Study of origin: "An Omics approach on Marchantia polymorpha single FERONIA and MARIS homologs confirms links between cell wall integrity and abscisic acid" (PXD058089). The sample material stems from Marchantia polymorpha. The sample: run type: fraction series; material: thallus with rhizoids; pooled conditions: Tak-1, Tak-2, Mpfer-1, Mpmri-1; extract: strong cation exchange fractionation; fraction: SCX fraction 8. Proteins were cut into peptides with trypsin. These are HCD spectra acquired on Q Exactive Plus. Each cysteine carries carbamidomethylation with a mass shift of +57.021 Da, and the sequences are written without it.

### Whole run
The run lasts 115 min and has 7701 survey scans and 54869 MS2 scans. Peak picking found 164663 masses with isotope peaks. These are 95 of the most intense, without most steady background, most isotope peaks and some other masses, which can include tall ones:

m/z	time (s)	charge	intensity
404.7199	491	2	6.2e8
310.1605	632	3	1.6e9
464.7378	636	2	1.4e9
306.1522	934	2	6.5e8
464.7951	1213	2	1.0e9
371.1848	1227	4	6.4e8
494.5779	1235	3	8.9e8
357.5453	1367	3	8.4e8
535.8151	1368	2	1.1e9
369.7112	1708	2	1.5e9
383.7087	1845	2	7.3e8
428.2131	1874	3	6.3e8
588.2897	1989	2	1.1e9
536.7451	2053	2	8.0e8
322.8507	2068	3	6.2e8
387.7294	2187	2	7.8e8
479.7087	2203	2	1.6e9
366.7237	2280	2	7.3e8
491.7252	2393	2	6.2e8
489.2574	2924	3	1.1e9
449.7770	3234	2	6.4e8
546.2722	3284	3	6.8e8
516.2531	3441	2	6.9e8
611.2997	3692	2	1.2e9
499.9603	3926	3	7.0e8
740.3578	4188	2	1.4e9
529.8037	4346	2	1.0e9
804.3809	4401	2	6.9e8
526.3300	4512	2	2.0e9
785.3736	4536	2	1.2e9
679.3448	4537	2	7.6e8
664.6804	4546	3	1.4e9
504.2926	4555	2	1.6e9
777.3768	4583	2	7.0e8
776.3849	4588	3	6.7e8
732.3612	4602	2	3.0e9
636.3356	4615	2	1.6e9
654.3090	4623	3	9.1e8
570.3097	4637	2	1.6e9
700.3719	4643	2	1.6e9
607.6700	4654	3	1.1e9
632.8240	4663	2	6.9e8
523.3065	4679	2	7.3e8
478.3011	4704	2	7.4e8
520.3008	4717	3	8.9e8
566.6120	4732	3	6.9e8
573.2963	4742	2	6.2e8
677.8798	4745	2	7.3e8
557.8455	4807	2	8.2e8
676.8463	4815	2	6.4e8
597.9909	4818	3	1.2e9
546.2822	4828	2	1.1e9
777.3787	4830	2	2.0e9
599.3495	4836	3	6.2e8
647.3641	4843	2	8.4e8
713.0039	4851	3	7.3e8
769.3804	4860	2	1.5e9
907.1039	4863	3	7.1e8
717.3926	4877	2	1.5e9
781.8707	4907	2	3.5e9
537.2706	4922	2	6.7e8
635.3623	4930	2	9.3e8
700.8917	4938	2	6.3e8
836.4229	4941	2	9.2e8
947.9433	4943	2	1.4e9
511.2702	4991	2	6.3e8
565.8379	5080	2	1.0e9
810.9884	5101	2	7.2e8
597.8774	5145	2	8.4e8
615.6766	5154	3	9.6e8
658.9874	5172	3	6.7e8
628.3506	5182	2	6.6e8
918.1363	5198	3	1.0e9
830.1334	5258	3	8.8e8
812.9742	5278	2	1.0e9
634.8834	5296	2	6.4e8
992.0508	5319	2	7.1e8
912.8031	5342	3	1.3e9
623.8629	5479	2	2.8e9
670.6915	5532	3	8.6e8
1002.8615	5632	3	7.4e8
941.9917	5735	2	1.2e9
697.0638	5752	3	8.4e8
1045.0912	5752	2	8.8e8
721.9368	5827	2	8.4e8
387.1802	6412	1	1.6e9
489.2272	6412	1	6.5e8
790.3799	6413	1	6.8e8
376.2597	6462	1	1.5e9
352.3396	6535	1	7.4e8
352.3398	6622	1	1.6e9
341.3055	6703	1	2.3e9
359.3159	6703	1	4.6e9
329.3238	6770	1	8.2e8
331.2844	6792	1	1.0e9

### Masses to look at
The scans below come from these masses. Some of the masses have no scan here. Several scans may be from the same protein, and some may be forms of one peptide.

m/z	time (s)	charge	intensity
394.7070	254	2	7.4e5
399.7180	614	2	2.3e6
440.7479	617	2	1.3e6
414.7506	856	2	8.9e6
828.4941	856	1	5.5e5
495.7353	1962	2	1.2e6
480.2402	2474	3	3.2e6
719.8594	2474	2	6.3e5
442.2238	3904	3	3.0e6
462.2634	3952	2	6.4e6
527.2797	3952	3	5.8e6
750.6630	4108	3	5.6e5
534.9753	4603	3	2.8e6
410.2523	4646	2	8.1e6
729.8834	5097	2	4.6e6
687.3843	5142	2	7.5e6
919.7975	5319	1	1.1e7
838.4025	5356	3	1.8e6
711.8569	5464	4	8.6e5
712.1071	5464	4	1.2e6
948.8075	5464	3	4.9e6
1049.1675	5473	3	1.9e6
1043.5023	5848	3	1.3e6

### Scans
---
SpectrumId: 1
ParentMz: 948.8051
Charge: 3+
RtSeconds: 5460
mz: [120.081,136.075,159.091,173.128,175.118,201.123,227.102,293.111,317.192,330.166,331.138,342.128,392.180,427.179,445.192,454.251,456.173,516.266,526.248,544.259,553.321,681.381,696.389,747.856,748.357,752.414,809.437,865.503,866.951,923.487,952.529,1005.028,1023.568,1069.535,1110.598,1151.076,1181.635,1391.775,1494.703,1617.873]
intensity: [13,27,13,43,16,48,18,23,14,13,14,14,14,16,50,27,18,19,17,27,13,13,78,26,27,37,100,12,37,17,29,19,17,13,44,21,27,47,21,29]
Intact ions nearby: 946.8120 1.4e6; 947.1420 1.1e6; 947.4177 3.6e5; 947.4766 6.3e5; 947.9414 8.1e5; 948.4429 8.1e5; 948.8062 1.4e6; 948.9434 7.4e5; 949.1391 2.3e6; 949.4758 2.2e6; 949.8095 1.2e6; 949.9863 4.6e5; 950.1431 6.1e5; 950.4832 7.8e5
Candidate sequences:
1) SLEDVYEYIDPEPLASASIAQVHAAR - 0.99
Annotated peaks: y1 = 175.12, y3 = 317.19, y4 = 454.25, y5 = 553.32, y6 = 681.38, y7 = 752.41, y8 = 865.50, y9 = 952.53, y10 = 1023.57, y11 = 1110.60, y12 = 1181.64, y14 = 1391.78, y14++ = 696.39, y16 = 1617.87, y16++ = 809.44, y17++ = 866.95, y18++ = 923.49, y19++ = 1005.03, y20++ = 1069.54, y21++ = 1151.08, b2 = 201.12, b3 = 330.17, b4 = 445.19, b5 = 544.26, b4-H2O = 427.18, b5-H2O = 526.25, a2 = 173.13, a5 = 516.27, int PE = 227.10, int YE = 293.11, int DPE = 342.13, int VYE = 392.18, int YEY = 456.17, immonium Y = 136.08

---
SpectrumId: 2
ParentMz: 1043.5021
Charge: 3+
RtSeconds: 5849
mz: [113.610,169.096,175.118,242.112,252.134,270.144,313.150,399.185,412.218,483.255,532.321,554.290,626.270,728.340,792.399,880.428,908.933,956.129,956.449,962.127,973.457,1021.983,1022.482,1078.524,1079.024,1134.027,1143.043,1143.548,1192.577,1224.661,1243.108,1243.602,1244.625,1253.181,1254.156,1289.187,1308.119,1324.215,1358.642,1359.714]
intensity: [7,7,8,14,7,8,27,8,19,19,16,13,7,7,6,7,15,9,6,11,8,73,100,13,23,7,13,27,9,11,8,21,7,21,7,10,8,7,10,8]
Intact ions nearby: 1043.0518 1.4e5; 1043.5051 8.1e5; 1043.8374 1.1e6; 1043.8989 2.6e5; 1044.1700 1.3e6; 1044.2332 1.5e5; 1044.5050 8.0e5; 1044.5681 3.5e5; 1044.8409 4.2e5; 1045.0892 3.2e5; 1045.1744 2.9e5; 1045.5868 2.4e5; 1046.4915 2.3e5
Candidate sequences:
1) TGSPATETVELPEGPLEQFTHDMEPFLR - 0.90
Annotated peaks: y1 = 175.12, y4 = 532.32, y6 = 792.40, y14++ = 880.43, y15++ = 908.93, y17++ = 1021.98, y18++ = 1078.52, y19++ = 1143.04, y20++ = 1192.58, y21++ = 1243.11, y19-H2O++ = 1134.03, b7-H2O = 626.27, int GSP = 242.11, int PAT-H2O = 252.13, int PAT = 270.14, int GSPA = 313.15, int PATE = 399.19, y17++ 13C = 1022.48, y18++ 13C = 1079.02, y19++ 13C = 1143.55, y21++ 13C = 1243.60

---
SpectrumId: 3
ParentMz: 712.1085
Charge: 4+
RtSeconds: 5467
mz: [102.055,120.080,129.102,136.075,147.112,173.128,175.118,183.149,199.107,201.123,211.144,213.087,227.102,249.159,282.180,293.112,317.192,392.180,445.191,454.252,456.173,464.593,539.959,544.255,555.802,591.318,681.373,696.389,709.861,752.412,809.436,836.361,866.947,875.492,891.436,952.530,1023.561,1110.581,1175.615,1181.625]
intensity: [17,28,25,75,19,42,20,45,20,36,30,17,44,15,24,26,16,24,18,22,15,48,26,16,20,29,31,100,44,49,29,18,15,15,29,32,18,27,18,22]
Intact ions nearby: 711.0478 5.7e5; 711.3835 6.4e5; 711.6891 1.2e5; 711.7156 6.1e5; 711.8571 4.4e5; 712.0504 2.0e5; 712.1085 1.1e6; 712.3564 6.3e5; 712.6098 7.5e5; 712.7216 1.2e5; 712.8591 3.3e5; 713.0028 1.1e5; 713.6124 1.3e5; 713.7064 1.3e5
Candidate sequences:
1) SLEDVYEYIDPEPLASASIAQVHAAR as its M+1 isotope - 0.99
Annotated peaks: y1 = 175.12, y3 = 317.19, y4 = 454.25, y6 = 681.37, y7 = 752.41, y9 = 952.53, y10 = 1023.56, y11 = 1110.58, y11++ = 555.80, y12 = 1181.63, y12++ = 591.32, y14++ = 696.39, y14+++ = 464.59, y16++ = 809.44, y16+++ = 539.96, y17++ = 866.95, b2 = 201.12, b4 = 445.19, b5 = 544.26, b7 = 836.36, a2 = 173.13, int PL-CO = 183.15, int PE-CO = 199.11, int PL = 211.14, int DP = 213.09, int PE = 227.10, int PLA = 282.18, int YE = 293.11, int VYE = 392.18, int YEY = 456.17, immonium E = 102.06, immonium Y = 136.08

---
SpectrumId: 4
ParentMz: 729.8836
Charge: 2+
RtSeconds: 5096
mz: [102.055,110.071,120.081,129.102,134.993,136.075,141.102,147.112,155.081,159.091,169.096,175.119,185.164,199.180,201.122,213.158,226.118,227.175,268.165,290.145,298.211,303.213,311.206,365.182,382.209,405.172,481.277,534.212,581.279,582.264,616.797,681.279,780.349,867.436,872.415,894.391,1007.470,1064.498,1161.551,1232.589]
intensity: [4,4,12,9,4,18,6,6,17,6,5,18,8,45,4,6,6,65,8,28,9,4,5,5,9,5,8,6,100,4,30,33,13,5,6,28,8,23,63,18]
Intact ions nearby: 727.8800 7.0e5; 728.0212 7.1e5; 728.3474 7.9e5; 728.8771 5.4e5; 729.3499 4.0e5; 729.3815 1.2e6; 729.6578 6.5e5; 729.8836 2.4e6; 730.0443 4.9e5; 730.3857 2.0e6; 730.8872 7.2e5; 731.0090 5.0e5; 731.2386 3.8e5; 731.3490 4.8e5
Candidate sequences:
1) LLAPGLNVFEDDR - 0.99
Annotated peaks: y1 = 175.12, y2 = 290.15, y3 = 405.17, y4 = 534.21, y5 = 681.28, y6 = 780.35, y7 = 894.39, y8 = 1007.47, y9 = 1064.50, y10 = 1161.55, y10++ = 581.28, y11 = 1232.59, y11++ = 616.80, b2 = 227.18, b3 = 298.21, a2 = 199.18, int AP-CO = 141.10, int PG = 155.08, int AP = 169.10, int APG = 226.12, int PGL = 268.17, int PGLN = 382.21, int PGLNV = 481.28, immonium E = 102.06, immonium F = 120.08

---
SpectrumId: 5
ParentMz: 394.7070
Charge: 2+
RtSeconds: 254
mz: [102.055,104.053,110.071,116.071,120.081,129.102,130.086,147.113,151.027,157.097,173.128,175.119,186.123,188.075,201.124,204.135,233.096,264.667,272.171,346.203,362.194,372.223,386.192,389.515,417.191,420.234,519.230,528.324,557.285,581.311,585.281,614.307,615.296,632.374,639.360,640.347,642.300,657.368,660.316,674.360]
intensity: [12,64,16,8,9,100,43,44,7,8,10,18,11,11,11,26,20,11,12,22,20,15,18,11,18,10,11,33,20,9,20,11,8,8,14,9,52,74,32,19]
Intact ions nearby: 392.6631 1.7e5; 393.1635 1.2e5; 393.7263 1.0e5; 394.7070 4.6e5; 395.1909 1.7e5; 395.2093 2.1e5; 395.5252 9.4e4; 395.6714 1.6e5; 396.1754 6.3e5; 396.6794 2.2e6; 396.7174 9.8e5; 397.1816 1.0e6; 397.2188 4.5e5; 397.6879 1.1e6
Candidate sequences:
1) MERPAGK - 0.85
Annotated peaks: y1 = 147.11, y2 = 204.14, y4 = 372.22, y5 = 528.32, y5++ = 264.67, y6 = 657.37, b3 = 417.19, b5 = 585.28, b6 = 642.30, y1-H2O = 129.10, y1-NH3 = 130.09, y2-H2O = 186.12, y6-H2O = 639.36, y6-NH3 = 640.35, a2 = 233.10, a5 = 557.29, a6 = 614.31, p-NH3++ = 386.19, immonium E = 102.06, immonium M = 104.05

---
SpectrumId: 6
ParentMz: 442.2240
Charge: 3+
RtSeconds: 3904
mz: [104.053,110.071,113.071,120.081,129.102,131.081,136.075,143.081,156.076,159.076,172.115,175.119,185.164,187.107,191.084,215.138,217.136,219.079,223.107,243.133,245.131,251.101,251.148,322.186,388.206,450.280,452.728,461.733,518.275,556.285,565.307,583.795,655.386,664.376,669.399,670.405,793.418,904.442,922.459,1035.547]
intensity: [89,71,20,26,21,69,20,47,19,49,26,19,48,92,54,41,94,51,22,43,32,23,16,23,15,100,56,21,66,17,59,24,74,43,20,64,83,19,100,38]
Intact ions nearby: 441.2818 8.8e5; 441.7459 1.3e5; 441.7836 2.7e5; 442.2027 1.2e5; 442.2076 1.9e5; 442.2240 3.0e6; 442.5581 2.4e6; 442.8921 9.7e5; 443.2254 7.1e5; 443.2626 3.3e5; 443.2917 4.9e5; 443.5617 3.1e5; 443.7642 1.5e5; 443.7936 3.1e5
Candidate sequences:
1) ASMLEEVDFRK - 0.99
Annotated peaks: y3 = 450.28, y4 = 565.31, y5 = 664.38, y6 = 793.42, y7 = 922.46, y7++ = 461.73, y8 = 1035.55, y8++ = 518.28, y9++ = 583.80, b2 = 159.08, y1-H2O = 129.10, y6-H2O++ = 388.21, y7-H2O = 904.44, y7-H2O++ = 452.73, a2 = 131.08, int SM-CO = 191.08, int LE-CO = 215.14, int ML-CO = 217.14, int SM = 219.08, int LE = 243.13, int ML = 245.13, immonium M = 104.05, immonium F = 120.08

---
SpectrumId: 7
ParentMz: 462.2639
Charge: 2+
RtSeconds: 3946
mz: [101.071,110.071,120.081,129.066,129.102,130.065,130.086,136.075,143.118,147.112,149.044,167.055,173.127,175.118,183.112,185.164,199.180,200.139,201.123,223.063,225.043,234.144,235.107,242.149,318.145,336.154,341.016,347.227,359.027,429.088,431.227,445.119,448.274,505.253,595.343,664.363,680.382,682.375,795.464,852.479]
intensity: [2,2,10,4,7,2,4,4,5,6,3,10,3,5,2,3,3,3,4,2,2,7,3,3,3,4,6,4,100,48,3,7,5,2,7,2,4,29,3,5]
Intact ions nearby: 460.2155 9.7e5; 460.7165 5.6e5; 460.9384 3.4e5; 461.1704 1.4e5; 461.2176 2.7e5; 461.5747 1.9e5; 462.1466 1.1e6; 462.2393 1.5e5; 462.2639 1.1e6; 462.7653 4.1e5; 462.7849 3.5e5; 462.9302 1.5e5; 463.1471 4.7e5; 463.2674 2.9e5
Candidate sequences:
1) AGISFTLSK - 0.99
Annotated peaks: y1 = 147.11, y2 = 234.14, y3 = 347.23, y4 = 448.27, y5 = 595.34, y6 = 682.38, y7 = 795.46, y8 = 852.48, b2 = 129.07, b3 = 242.15, y1-H2O = 129.10, y1-NH3 = 130.09, y6-H2O = 664.36, a2 = 101.07, int SFT-H2O = 318.15, int SFT = 336.15, immonium F = 120.08

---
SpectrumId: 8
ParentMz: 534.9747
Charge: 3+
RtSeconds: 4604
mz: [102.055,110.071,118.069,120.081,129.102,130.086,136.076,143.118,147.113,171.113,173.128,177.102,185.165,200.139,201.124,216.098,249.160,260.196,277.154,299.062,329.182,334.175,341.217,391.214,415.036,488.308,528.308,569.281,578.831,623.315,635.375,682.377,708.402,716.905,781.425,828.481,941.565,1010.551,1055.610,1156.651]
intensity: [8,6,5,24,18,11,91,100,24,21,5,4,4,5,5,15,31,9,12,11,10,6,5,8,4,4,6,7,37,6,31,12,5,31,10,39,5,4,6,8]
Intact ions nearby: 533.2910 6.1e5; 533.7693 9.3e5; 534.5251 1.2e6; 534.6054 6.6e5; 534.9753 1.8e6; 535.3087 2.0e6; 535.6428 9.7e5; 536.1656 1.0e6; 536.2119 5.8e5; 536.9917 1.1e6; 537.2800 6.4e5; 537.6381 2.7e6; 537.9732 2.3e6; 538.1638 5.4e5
Candidate sequences:
1) GLYLTNLPKDEVLK - 0.99
Annotated peaks: y1 = 147.11, y2 = 260.20, y4 = 488.31, y7 = 828.48, y8 = 941.57, y9 = 1055.61, y9++ = 528.31, y10 = 1156.65, y10++ = 578.83, y11++ = 635.38, y12++ = 716.91, b2 = 171.11, b3 = 334.18, y1-H2O = 129.10, y1-NH3 = 130.09, a2 = 143.12, int TN = 216.10, int LY-CO = 249.16, int LY = 277.15, int LTN = 329.18, int PKDEVL = 682.38, immonium E = 102.06, immonium Y = 136.08

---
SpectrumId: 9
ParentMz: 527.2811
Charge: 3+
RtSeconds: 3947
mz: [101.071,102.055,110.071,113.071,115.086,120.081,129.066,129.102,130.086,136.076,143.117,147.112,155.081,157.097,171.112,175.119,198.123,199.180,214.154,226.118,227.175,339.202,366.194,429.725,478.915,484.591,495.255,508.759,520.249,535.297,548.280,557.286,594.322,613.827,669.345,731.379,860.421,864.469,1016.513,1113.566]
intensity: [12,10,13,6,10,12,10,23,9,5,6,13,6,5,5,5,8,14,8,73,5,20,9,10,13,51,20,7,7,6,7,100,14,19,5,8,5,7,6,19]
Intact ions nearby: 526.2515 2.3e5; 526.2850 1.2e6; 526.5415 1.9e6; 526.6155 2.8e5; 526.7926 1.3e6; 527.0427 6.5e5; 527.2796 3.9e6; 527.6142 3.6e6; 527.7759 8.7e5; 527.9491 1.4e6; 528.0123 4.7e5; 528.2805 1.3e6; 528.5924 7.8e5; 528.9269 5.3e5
Candidate sequences:
1) GAPQIPGVEHVGGSFK - 0.99
Annotated peaks: y1 = 147.11, y5 = 495.26, y6 = 594.32, y7 = 731.38, y7++ = 366.19, y8 = 860.42, y10 = 1016.51, y10++ = 508.76, y11 = 1113.57, y11++ = 557.29, y12++ = 613.83, y14+++ = 484.59, b2 = 129.07, b3 = 226.12, y1-H2O = 129.10, y1-NH3 = 130.09, y11-H2O++ = 548.28, y13-NH3++ = 669.35, a2 = 101.07, a3 = 198.12, int PG = 155.08, int GV = 157.10, int PQI = 339.20, int PGVEH = 520.25, immonium E = 102.06, immonium H = 110.07, immonium F = 120.08

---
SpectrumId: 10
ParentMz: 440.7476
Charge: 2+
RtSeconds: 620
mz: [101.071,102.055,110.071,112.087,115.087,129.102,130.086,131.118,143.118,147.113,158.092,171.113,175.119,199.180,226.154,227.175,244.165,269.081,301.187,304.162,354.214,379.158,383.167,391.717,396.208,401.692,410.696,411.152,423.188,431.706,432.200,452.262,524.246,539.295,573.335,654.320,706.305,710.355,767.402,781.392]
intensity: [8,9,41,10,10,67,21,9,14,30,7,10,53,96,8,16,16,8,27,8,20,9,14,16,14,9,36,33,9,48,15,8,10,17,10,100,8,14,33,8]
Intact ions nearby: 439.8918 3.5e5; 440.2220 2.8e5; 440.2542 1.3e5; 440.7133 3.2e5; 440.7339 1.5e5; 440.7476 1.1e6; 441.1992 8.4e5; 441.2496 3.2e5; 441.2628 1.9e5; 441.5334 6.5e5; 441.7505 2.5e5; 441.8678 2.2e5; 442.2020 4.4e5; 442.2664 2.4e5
Candidate sequences:
1) IIDSAHPK - 0.99
Annotated peaks: y1 = 147.11, y2 = 244.17, y4 = 452.26, y5 = 539.30, y6 = 654.32, y7 = 767.40, b2 = 227.18, y1-H2O = 129.10, y1-NH3 = 130.09, y2-H2O = 226.15, a2 = 199.18, immonium H = 110.07

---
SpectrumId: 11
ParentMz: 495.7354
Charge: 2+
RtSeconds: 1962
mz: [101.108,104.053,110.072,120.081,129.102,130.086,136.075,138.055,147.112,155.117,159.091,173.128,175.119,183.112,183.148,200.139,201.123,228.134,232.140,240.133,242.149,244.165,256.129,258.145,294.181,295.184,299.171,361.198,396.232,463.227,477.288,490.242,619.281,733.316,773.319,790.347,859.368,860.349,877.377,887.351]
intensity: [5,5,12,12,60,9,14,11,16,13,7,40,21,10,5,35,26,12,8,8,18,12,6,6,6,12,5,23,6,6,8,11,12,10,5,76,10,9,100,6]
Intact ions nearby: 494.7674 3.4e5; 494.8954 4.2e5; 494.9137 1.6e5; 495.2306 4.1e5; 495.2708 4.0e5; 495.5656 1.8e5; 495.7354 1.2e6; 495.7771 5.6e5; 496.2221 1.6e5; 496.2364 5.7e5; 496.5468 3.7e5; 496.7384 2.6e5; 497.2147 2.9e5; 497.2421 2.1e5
Candidate sequences:
1) LSGNEEWR - 0.99
Annotated peaks: y1 = 175.12, y2 = 361.20, y3 = 490.24, y4 = 619.28, y6 = 790.35, y7 = 877.38, b2 = 201.12, b3 = 258.15, y6-NH3 = 773.32, y7-H2O = 859.37, y7-NH3 = 860.35, b2-H2O = 183.11, b3-H2O = 240.13, a2 = 173.13, immonium W = 159.09

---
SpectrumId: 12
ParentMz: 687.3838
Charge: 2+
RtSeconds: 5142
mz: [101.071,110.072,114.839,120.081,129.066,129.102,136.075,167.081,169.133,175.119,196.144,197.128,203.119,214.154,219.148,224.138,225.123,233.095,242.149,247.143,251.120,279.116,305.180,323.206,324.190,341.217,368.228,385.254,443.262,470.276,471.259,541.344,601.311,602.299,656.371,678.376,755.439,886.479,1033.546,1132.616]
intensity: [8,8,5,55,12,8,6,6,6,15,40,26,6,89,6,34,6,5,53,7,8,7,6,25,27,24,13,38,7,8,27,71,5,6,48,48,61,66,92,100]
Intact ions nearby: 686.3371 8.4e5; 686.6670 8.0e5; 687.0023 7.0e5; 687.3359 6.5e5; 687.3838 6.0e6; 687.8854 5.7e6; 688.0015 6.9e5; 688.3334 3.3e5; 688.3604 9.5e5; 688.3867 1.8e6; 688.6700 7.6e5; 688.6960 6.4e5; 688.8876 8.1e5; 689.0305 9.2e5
Candidate sequences:
1) QIVFMVDGVPIR - 0.99
Annotated peaks: y1 = 175.12, y3 = 385.25, y5 = 541.34, y6 = 656.37, y7 = 755.44, y8 = 886.48, y9 = 1033.55, y10 = 1132.62, b2 = 242.15, b3 = 341.22, y3-NH3 = 368.23, b2-H2O = 224.14, b2-NH3 = 225.12, b3-H2O = 323.21, b3-NH3 = 324.19, b4-H2O = 470.28, b4-NH3 = 471.26, b5-H2O = 601.31, b5-NH3 = 602.30, a1 = 101.07, a2 = 214.15, p-H2O++ = 678.38, int VP-CO = 169.13, int VP = 197.13, int VF-CO = 219.15, int VF = 247.14, int FM-CO = 251.12, int FM = 279.12, immonium F = 120.08

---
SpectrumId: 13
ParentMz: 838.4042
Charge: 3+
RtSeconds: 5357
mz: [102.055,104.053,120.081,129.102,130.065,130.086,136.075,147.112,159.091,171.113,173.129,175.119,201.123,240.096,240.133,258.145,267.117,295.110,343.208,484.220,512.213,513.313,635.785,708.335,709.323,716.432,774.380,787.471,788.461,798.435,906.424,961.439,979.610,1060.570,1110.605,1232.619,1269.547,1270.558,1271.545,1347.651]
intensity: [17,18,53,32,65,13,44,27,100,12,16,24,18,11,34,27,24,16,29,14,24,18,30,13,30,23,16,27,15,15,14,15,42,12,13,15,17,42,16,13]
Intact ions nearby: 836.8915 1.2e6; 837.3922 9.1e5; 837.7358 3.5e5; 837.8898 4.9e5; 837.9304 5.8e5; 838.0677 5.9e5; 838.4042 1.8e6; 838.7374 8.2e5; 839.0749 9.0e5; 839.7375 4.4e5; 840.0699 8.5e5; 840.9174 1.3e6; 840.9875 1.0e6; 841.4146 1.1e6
Candidate sequences:
1) QPM(ox)GVYSSLWN(deam)GDSWATQGGLIK as its M+1 isotope - 0.75
2) QPM(ox)GVYSSLWNGDSWATQGGLIK as its M+2 isotope - 0.10
A deamidated peptide is hard to tell from a heavier isotope of the unmodified one.
Annotated peaks, taking the likeliest candidate: y1 = 147.11, y7 = 716.43, y8 = 787.47, y10 = 1060.57, y12 = 1232.62, y13 = 1347.65, y1-H2O = 129.10, y1-NH3 = 130.09, b5-NH3 = 512.21, b9-H2O = 961.44, immonium M = 104.05, immonium Y = 136.08, immonium W = 159.09

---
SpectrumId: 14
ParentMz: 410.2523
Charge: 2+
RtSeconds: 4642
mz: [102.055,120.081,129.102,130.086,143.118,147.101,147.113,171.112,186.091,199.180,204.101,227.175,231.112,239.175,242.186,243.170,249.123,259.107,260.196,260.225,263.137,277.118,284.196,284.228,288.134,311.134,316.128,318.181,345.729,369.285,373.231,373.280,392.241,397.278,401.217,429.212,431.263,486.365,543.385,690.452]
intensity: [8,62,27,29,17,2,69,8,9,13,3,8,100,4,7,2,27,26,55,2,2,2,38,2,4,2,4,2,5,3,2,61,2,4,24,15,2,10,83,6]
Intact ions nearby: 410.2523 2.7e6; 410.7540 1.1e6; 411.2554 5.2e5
Candidate sequences:
1) EFGLLLK - 0.99
Annotated peaks: y1 = 147.11, y2 = 260.20, y3 = 373.28, y4 = 486.37, y5 = 543.39, y6 = 690.45, y6++ = 345.73, b2 = 277.12, y1-H2O = 129.10, y1-NH3 = 130.09, y2-H2O = 242.19, y2-NH3 = 243.17, b2-H2O = 259.11, b3-H2O = 316.13, b4-H2O = 429.21, a1 = 102.06, a2 = 249.12, int GL-CO = 143.12, int GL = 171.11, int LL-CO = 199.18, int LL = 227.18, int GLL = 284.20, int FGL = 318.18, int GLLL = 397.28, int FGLL = 431.26, immonium F = 120.08

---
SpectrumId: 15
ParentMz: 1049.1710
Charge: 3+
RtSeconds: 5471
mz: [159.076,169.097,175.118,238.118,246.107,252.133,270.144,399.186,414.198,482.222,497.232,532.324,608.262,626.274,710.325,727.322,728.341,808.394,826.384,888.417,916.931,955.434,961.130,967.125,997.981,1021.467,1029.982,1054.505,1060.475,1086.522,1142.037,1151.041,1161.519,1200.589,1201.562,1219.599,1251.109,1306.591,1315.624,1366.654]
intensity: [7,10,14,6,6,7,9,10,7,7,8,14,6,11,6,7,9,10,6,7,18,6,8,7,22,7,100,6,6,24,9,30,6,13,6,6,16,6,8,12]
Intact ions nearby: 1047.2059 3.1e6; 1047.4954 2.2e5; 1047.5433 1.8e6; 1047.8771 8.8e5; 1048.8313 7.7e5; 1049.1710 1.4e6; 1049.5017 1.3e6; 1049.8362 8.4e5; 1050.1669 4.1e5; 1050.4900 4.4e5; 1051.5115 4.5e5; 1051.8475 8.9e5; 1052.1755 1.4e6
Candidate sequences:
1) TGSPATETVELPEGPLEQFTHDM(ox)EPFLR as its M+1 isotope - 0.98
Annotated peaks: y1 = 175.12, y4 = 532.32, y6 = 808.39, y8 = 1060.48, y9 = 1161.52, y14++ = 888.42, y15++ = 916.93, y17++ = 1029.98, y19++ = 1151.04, y20++ = 1200.59, y21++ = 1251.11, y22++ = 1315.62, y25+++ = 967.13, b2 = 159.08, b3 = 246.11, b5 = 414.20, b11 = 1086.52, y11-NH3++ = 710.33, y17-CH4SO++ = 997.98, y17-NH3++ = 1021.47, y19-H2O++ = 1142.04, b6-H2O = 497.23, b7-H2O = 626.27, b8-H2O = 727.32, b9-H2O = 826.38, b10-H2O = 955.43, int PA = 169.10, int PAT-H2O = 252.13, int PAT = 270.14, int PATE = 399.19

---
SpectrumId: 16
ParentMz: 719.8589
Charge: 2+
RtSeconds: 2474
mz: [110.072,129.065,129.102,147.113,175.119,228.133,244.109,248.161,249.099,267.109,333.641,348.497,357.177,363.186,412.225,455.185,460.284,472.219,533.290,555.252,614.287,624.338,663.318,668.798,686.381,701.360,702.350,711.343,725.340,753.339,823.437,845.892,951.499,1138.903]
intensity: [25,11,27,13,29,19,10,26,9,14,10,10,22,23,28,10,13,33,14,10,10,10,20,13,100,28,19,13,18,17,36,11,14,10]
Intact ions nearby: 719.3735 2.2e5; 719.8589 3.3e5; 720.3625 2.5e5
Candidate sequences:
1) LNEMQHPEATLR - 0.99
Annotated peaks: y1 = 175.12, y4 = 460.28, y6 = 686.38, y7 = 823.44, y7++ = 412.23, y8 = 951.50, y11++ = 663.32, b2 = 228.13, b3 = 357.18, b6 = 753.34, a6 = 725.34, p-NH3++ = 711.34, immonium H = 110.07

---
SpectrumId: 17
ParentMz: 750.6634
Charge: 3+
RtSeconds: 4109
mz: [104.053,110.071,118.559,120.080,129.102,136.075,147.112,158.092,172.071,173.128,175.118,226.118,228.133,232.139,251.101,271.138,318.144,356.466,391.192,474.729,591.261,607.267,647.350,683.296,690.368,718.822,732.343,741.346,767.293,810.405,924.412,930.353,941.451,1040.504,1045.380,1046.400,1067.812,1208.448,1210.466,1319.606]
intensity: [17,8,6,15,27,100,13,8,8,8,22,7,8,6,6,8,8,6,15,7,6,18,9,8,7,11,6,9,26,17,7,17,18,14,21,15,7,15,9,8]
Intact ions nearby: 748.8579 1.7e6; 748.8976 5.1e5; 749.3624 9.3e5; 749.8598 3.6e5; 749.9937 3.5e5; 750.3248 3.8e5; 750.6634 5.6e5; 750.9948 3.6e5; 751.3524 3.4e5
Candidate sequences:
1) KVQQYYMVYDYCTDSER as its M+2 isotope - 0.99
Annotated peaks: y1 = 175.12, y3 = 391.19, y5 = 607.27, y6 = 767.29, y7 = 930.35, y8 = 1045.38, y9 = 1208.45, b5 = 647.35, b6 = 810.41, b7 = 941.45, b8 = 1040.50, b11++ = 741.35, y1-NH3 = 158.09, b7-NH3 = 924.41, b11-H2O++ = 732.34, int VQ = 228.13, immonium M = 104.05, immonium Y = 136.08

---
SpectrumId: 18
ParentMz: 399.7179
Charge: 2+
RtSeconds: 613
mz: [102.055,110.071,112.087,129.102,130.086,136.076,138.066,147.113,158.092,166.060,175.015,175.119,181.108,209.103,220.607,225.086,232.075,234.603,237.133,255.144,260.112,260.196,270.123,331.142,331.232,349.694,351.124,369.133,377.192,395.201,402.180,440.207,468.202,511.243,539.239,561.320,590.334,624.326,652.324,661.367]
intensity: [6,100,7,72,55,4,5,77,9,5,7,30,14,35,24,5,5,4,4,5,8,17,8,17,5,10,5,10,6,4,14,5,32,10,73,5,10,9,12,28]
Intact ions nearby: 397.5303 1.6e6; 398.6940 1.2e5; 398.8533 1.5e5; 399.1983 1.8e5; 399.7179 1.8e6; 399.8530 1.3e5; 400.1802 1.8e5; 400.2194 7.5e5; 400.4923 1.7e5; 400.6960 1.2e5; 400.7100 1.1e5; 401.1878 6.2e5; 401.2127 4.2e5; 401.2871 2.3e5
Candidate sequences:
1) HACVAIK - 0.99
Annotated peaks: y1 = 147.11, y2 = 260.20, y3 = 331.23, y5 = 590.33, y6 = 661.37, b2 = 209.10, b3 = 369.13, b4 = 468.20, b4++ = 234.60, b5 = 539.24, b5++ = 270.12, b6 = 652.32, y1-H2O = 129.10, y1-NH3 = 130.09, b3-H2O = 351.12, a2 = 181.11, a4 = 440.21, a5 = 511.24, a6 = 624.33, int AC = 232.08, int ACV = 331.14, int ACVA = 402.18, immonium H = 110.07

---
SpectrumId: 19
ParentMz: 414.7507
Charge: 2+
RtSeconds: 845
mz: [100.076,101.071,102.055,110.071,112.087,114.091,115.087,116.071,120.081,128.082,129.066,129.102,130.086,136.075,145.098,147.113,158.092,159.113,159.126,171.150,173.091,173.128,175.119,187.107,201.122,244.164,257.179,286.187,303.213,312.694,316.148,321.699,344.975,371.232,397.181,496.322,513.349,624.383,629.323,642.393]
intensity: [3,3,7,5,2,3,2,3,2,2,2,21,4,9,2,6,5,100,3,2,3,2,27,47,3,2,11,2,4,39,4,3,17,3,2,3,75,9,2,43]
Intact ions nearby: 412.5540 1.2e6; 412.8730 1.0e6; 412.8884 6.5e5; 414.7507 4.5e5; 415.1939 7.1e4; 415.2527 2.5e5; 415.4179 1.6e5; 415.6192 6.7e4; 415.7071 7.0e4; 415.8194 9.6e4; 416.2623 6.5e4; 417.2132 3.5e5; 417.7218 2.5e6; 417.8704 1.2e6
Candidate sequences:
1) SVEPLKR - 0.95
Annotated peaks: y1 = 175.12, y2 = 303.21, y4 = 513.35, y4++ = 257.18, y5 = 642.39, y5++ = 321.70, y6++ = 371.23, b2 = 187.11, b3 = 316.15, y1-NH3 = 158.09, y2-NH3 = 286.19, y4-NH3 = 496.32, y5-H2O = 624.38, y5-H2O++ = 312.69, a2 = 159.11, immonium E = 102.06, immonium R-NH3 = 112.09

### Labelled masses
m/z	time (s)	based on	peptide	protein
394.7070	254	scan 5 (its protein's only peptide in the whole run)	MERPAGK	SHSP domain-containing protein (A0A176WFV3) (rests on one peptide)
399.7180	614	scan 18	HACVAIK	VOC domain-containing protein (A0AAF6B9P9)
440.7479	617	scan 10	IIDSAHPK	Uncharacterized protein (A0A176VDK1)
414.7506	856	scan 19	SVEPLKR	VOC domain-containing protein (A0AAF6B9P9)
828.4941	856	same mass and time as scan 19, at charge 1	SVEPLKR	VOC domain-containing protein (A0AAF6B9P9)
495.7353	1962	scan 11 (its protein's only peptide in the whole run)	LSGNEEWR	Transglutaminase-like domain-containing protein (A0A176W0N9) (rests on one peptide)
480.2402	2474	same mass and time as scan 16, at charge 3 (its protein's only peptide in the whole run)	LNEMQHPEATLR	Nucleolar protein 16 (A0A176VSU2) (rests on one peptide)
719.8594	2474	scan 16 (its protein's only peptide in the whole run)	LNEMQHPEATLR	Nucleolar protein 16 (A0A176VSU2) (rests on one peptide)
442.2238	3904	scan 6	ASMLEEVDFRK	Protein kinase domain-containing protein (A0A176WBB7)
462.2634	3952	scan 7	AGISFTLSK	VOC domain-containing protein (A0AAF6B9P9)
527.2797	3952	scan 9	GAPQIPGVEHVGGSFK	Uncharacterized protein (A0A176VDK1)
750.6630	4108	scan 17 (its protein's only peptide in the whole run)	KVQQYYMVYDYCTDSER as its M+2 isotope	Xyloglucan endotransglucosylase/hydrolase (A0A176VM37) (rests on one peptide)
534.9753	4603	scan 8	GLYLTNLPKDEVLK	Ribosome assembly factor mrt4 (A0A176VNW3)
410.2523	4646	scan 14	EFGLLLK	Protein kinase domain-containing protein (A0A176WBB7)
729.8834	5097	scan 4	LLAPGLNVFEDDR	Protein kinase domain-containing protein (A0A176WBB7)
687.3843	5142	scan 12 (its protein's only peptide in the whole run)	QIVFMVDGVPIR	Xyloglucan endotransglucosylase/hydrolase (A0A176VM37) (rests on one peptide)
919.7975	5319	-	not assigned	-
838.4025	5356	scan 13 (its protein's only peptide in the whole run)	QPM(ox)GVYSSLWN(deam)GDSWATQGGLIK as its M+1 isotope (uncertain)	Xyloglucan endotransglucosylase/hydrolase (A0A176VM37) (rests on one peptide)
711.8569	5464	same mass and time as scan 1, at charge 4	SLEDVYEYIDPEPLASASIAQVHAAR	Protein kinase domain-containing protein (A0A176WBB7)
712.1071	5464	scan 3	SLEDVYEYIDPEPLASASIAQVHAAR as its M+1 isotope	Protein kinase domain-containing protein (A0A176WBB7)
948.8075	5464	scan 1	SLEDVYEYIDPEPLASASIAQVHAAR	Protein kinase domain-containing protein (A0A176WBB7)
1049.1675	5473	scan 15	TGSPATETVELPEGPLEQFTHDM(ox)EPFLR as its M+1 isotope	Ribosome assembly factor mrt4 (A0A176VNW3)
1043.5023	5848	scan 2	TGSPATETVELPEGPLEQFTHDMEPFLR	Ribosome assembly factor mrt4 (A0A176VNW3)

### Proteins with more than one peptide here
- Scans 1, 3, 4, 6 and 14: 4 peptides of Protein kinase domain-containing protein (AXG93_2121s1100, A0A176WBB7). These scans cover residues 209-234, 290-300, 514-520 and 531-543 of its 556 residues.
- Scans 2, 8 and 15: 2 peptides of Ribosome assembly factor mrt4 (AXG93_4170s1060, A0A176VNW3). These scans cover residues 155-168 and 181-208 of its 284 residues.
- Scans 7, 18 and 19: 3 peptides of VOC domain-containing protein (Mp_4g13990, A0AAF6B9P9). These scans cover residues 150-163 and 168-176 of its 198 residues.
- Scans 9 and 10: 2 peptides of Uncharacterized protein (AXG93_2482s1100, A0A176VDK1). These scans cover residues 114-121 and 306-321 of its 444 residues.
- Scans 12, 13 and 17: 3 peptides of Xyloglucan endotransglucosylase/hydrolase (AXG93_2964s1030, A0A176VM37). These scans cover residues 178-189, 205-227 and 285-301 of its 313 residues.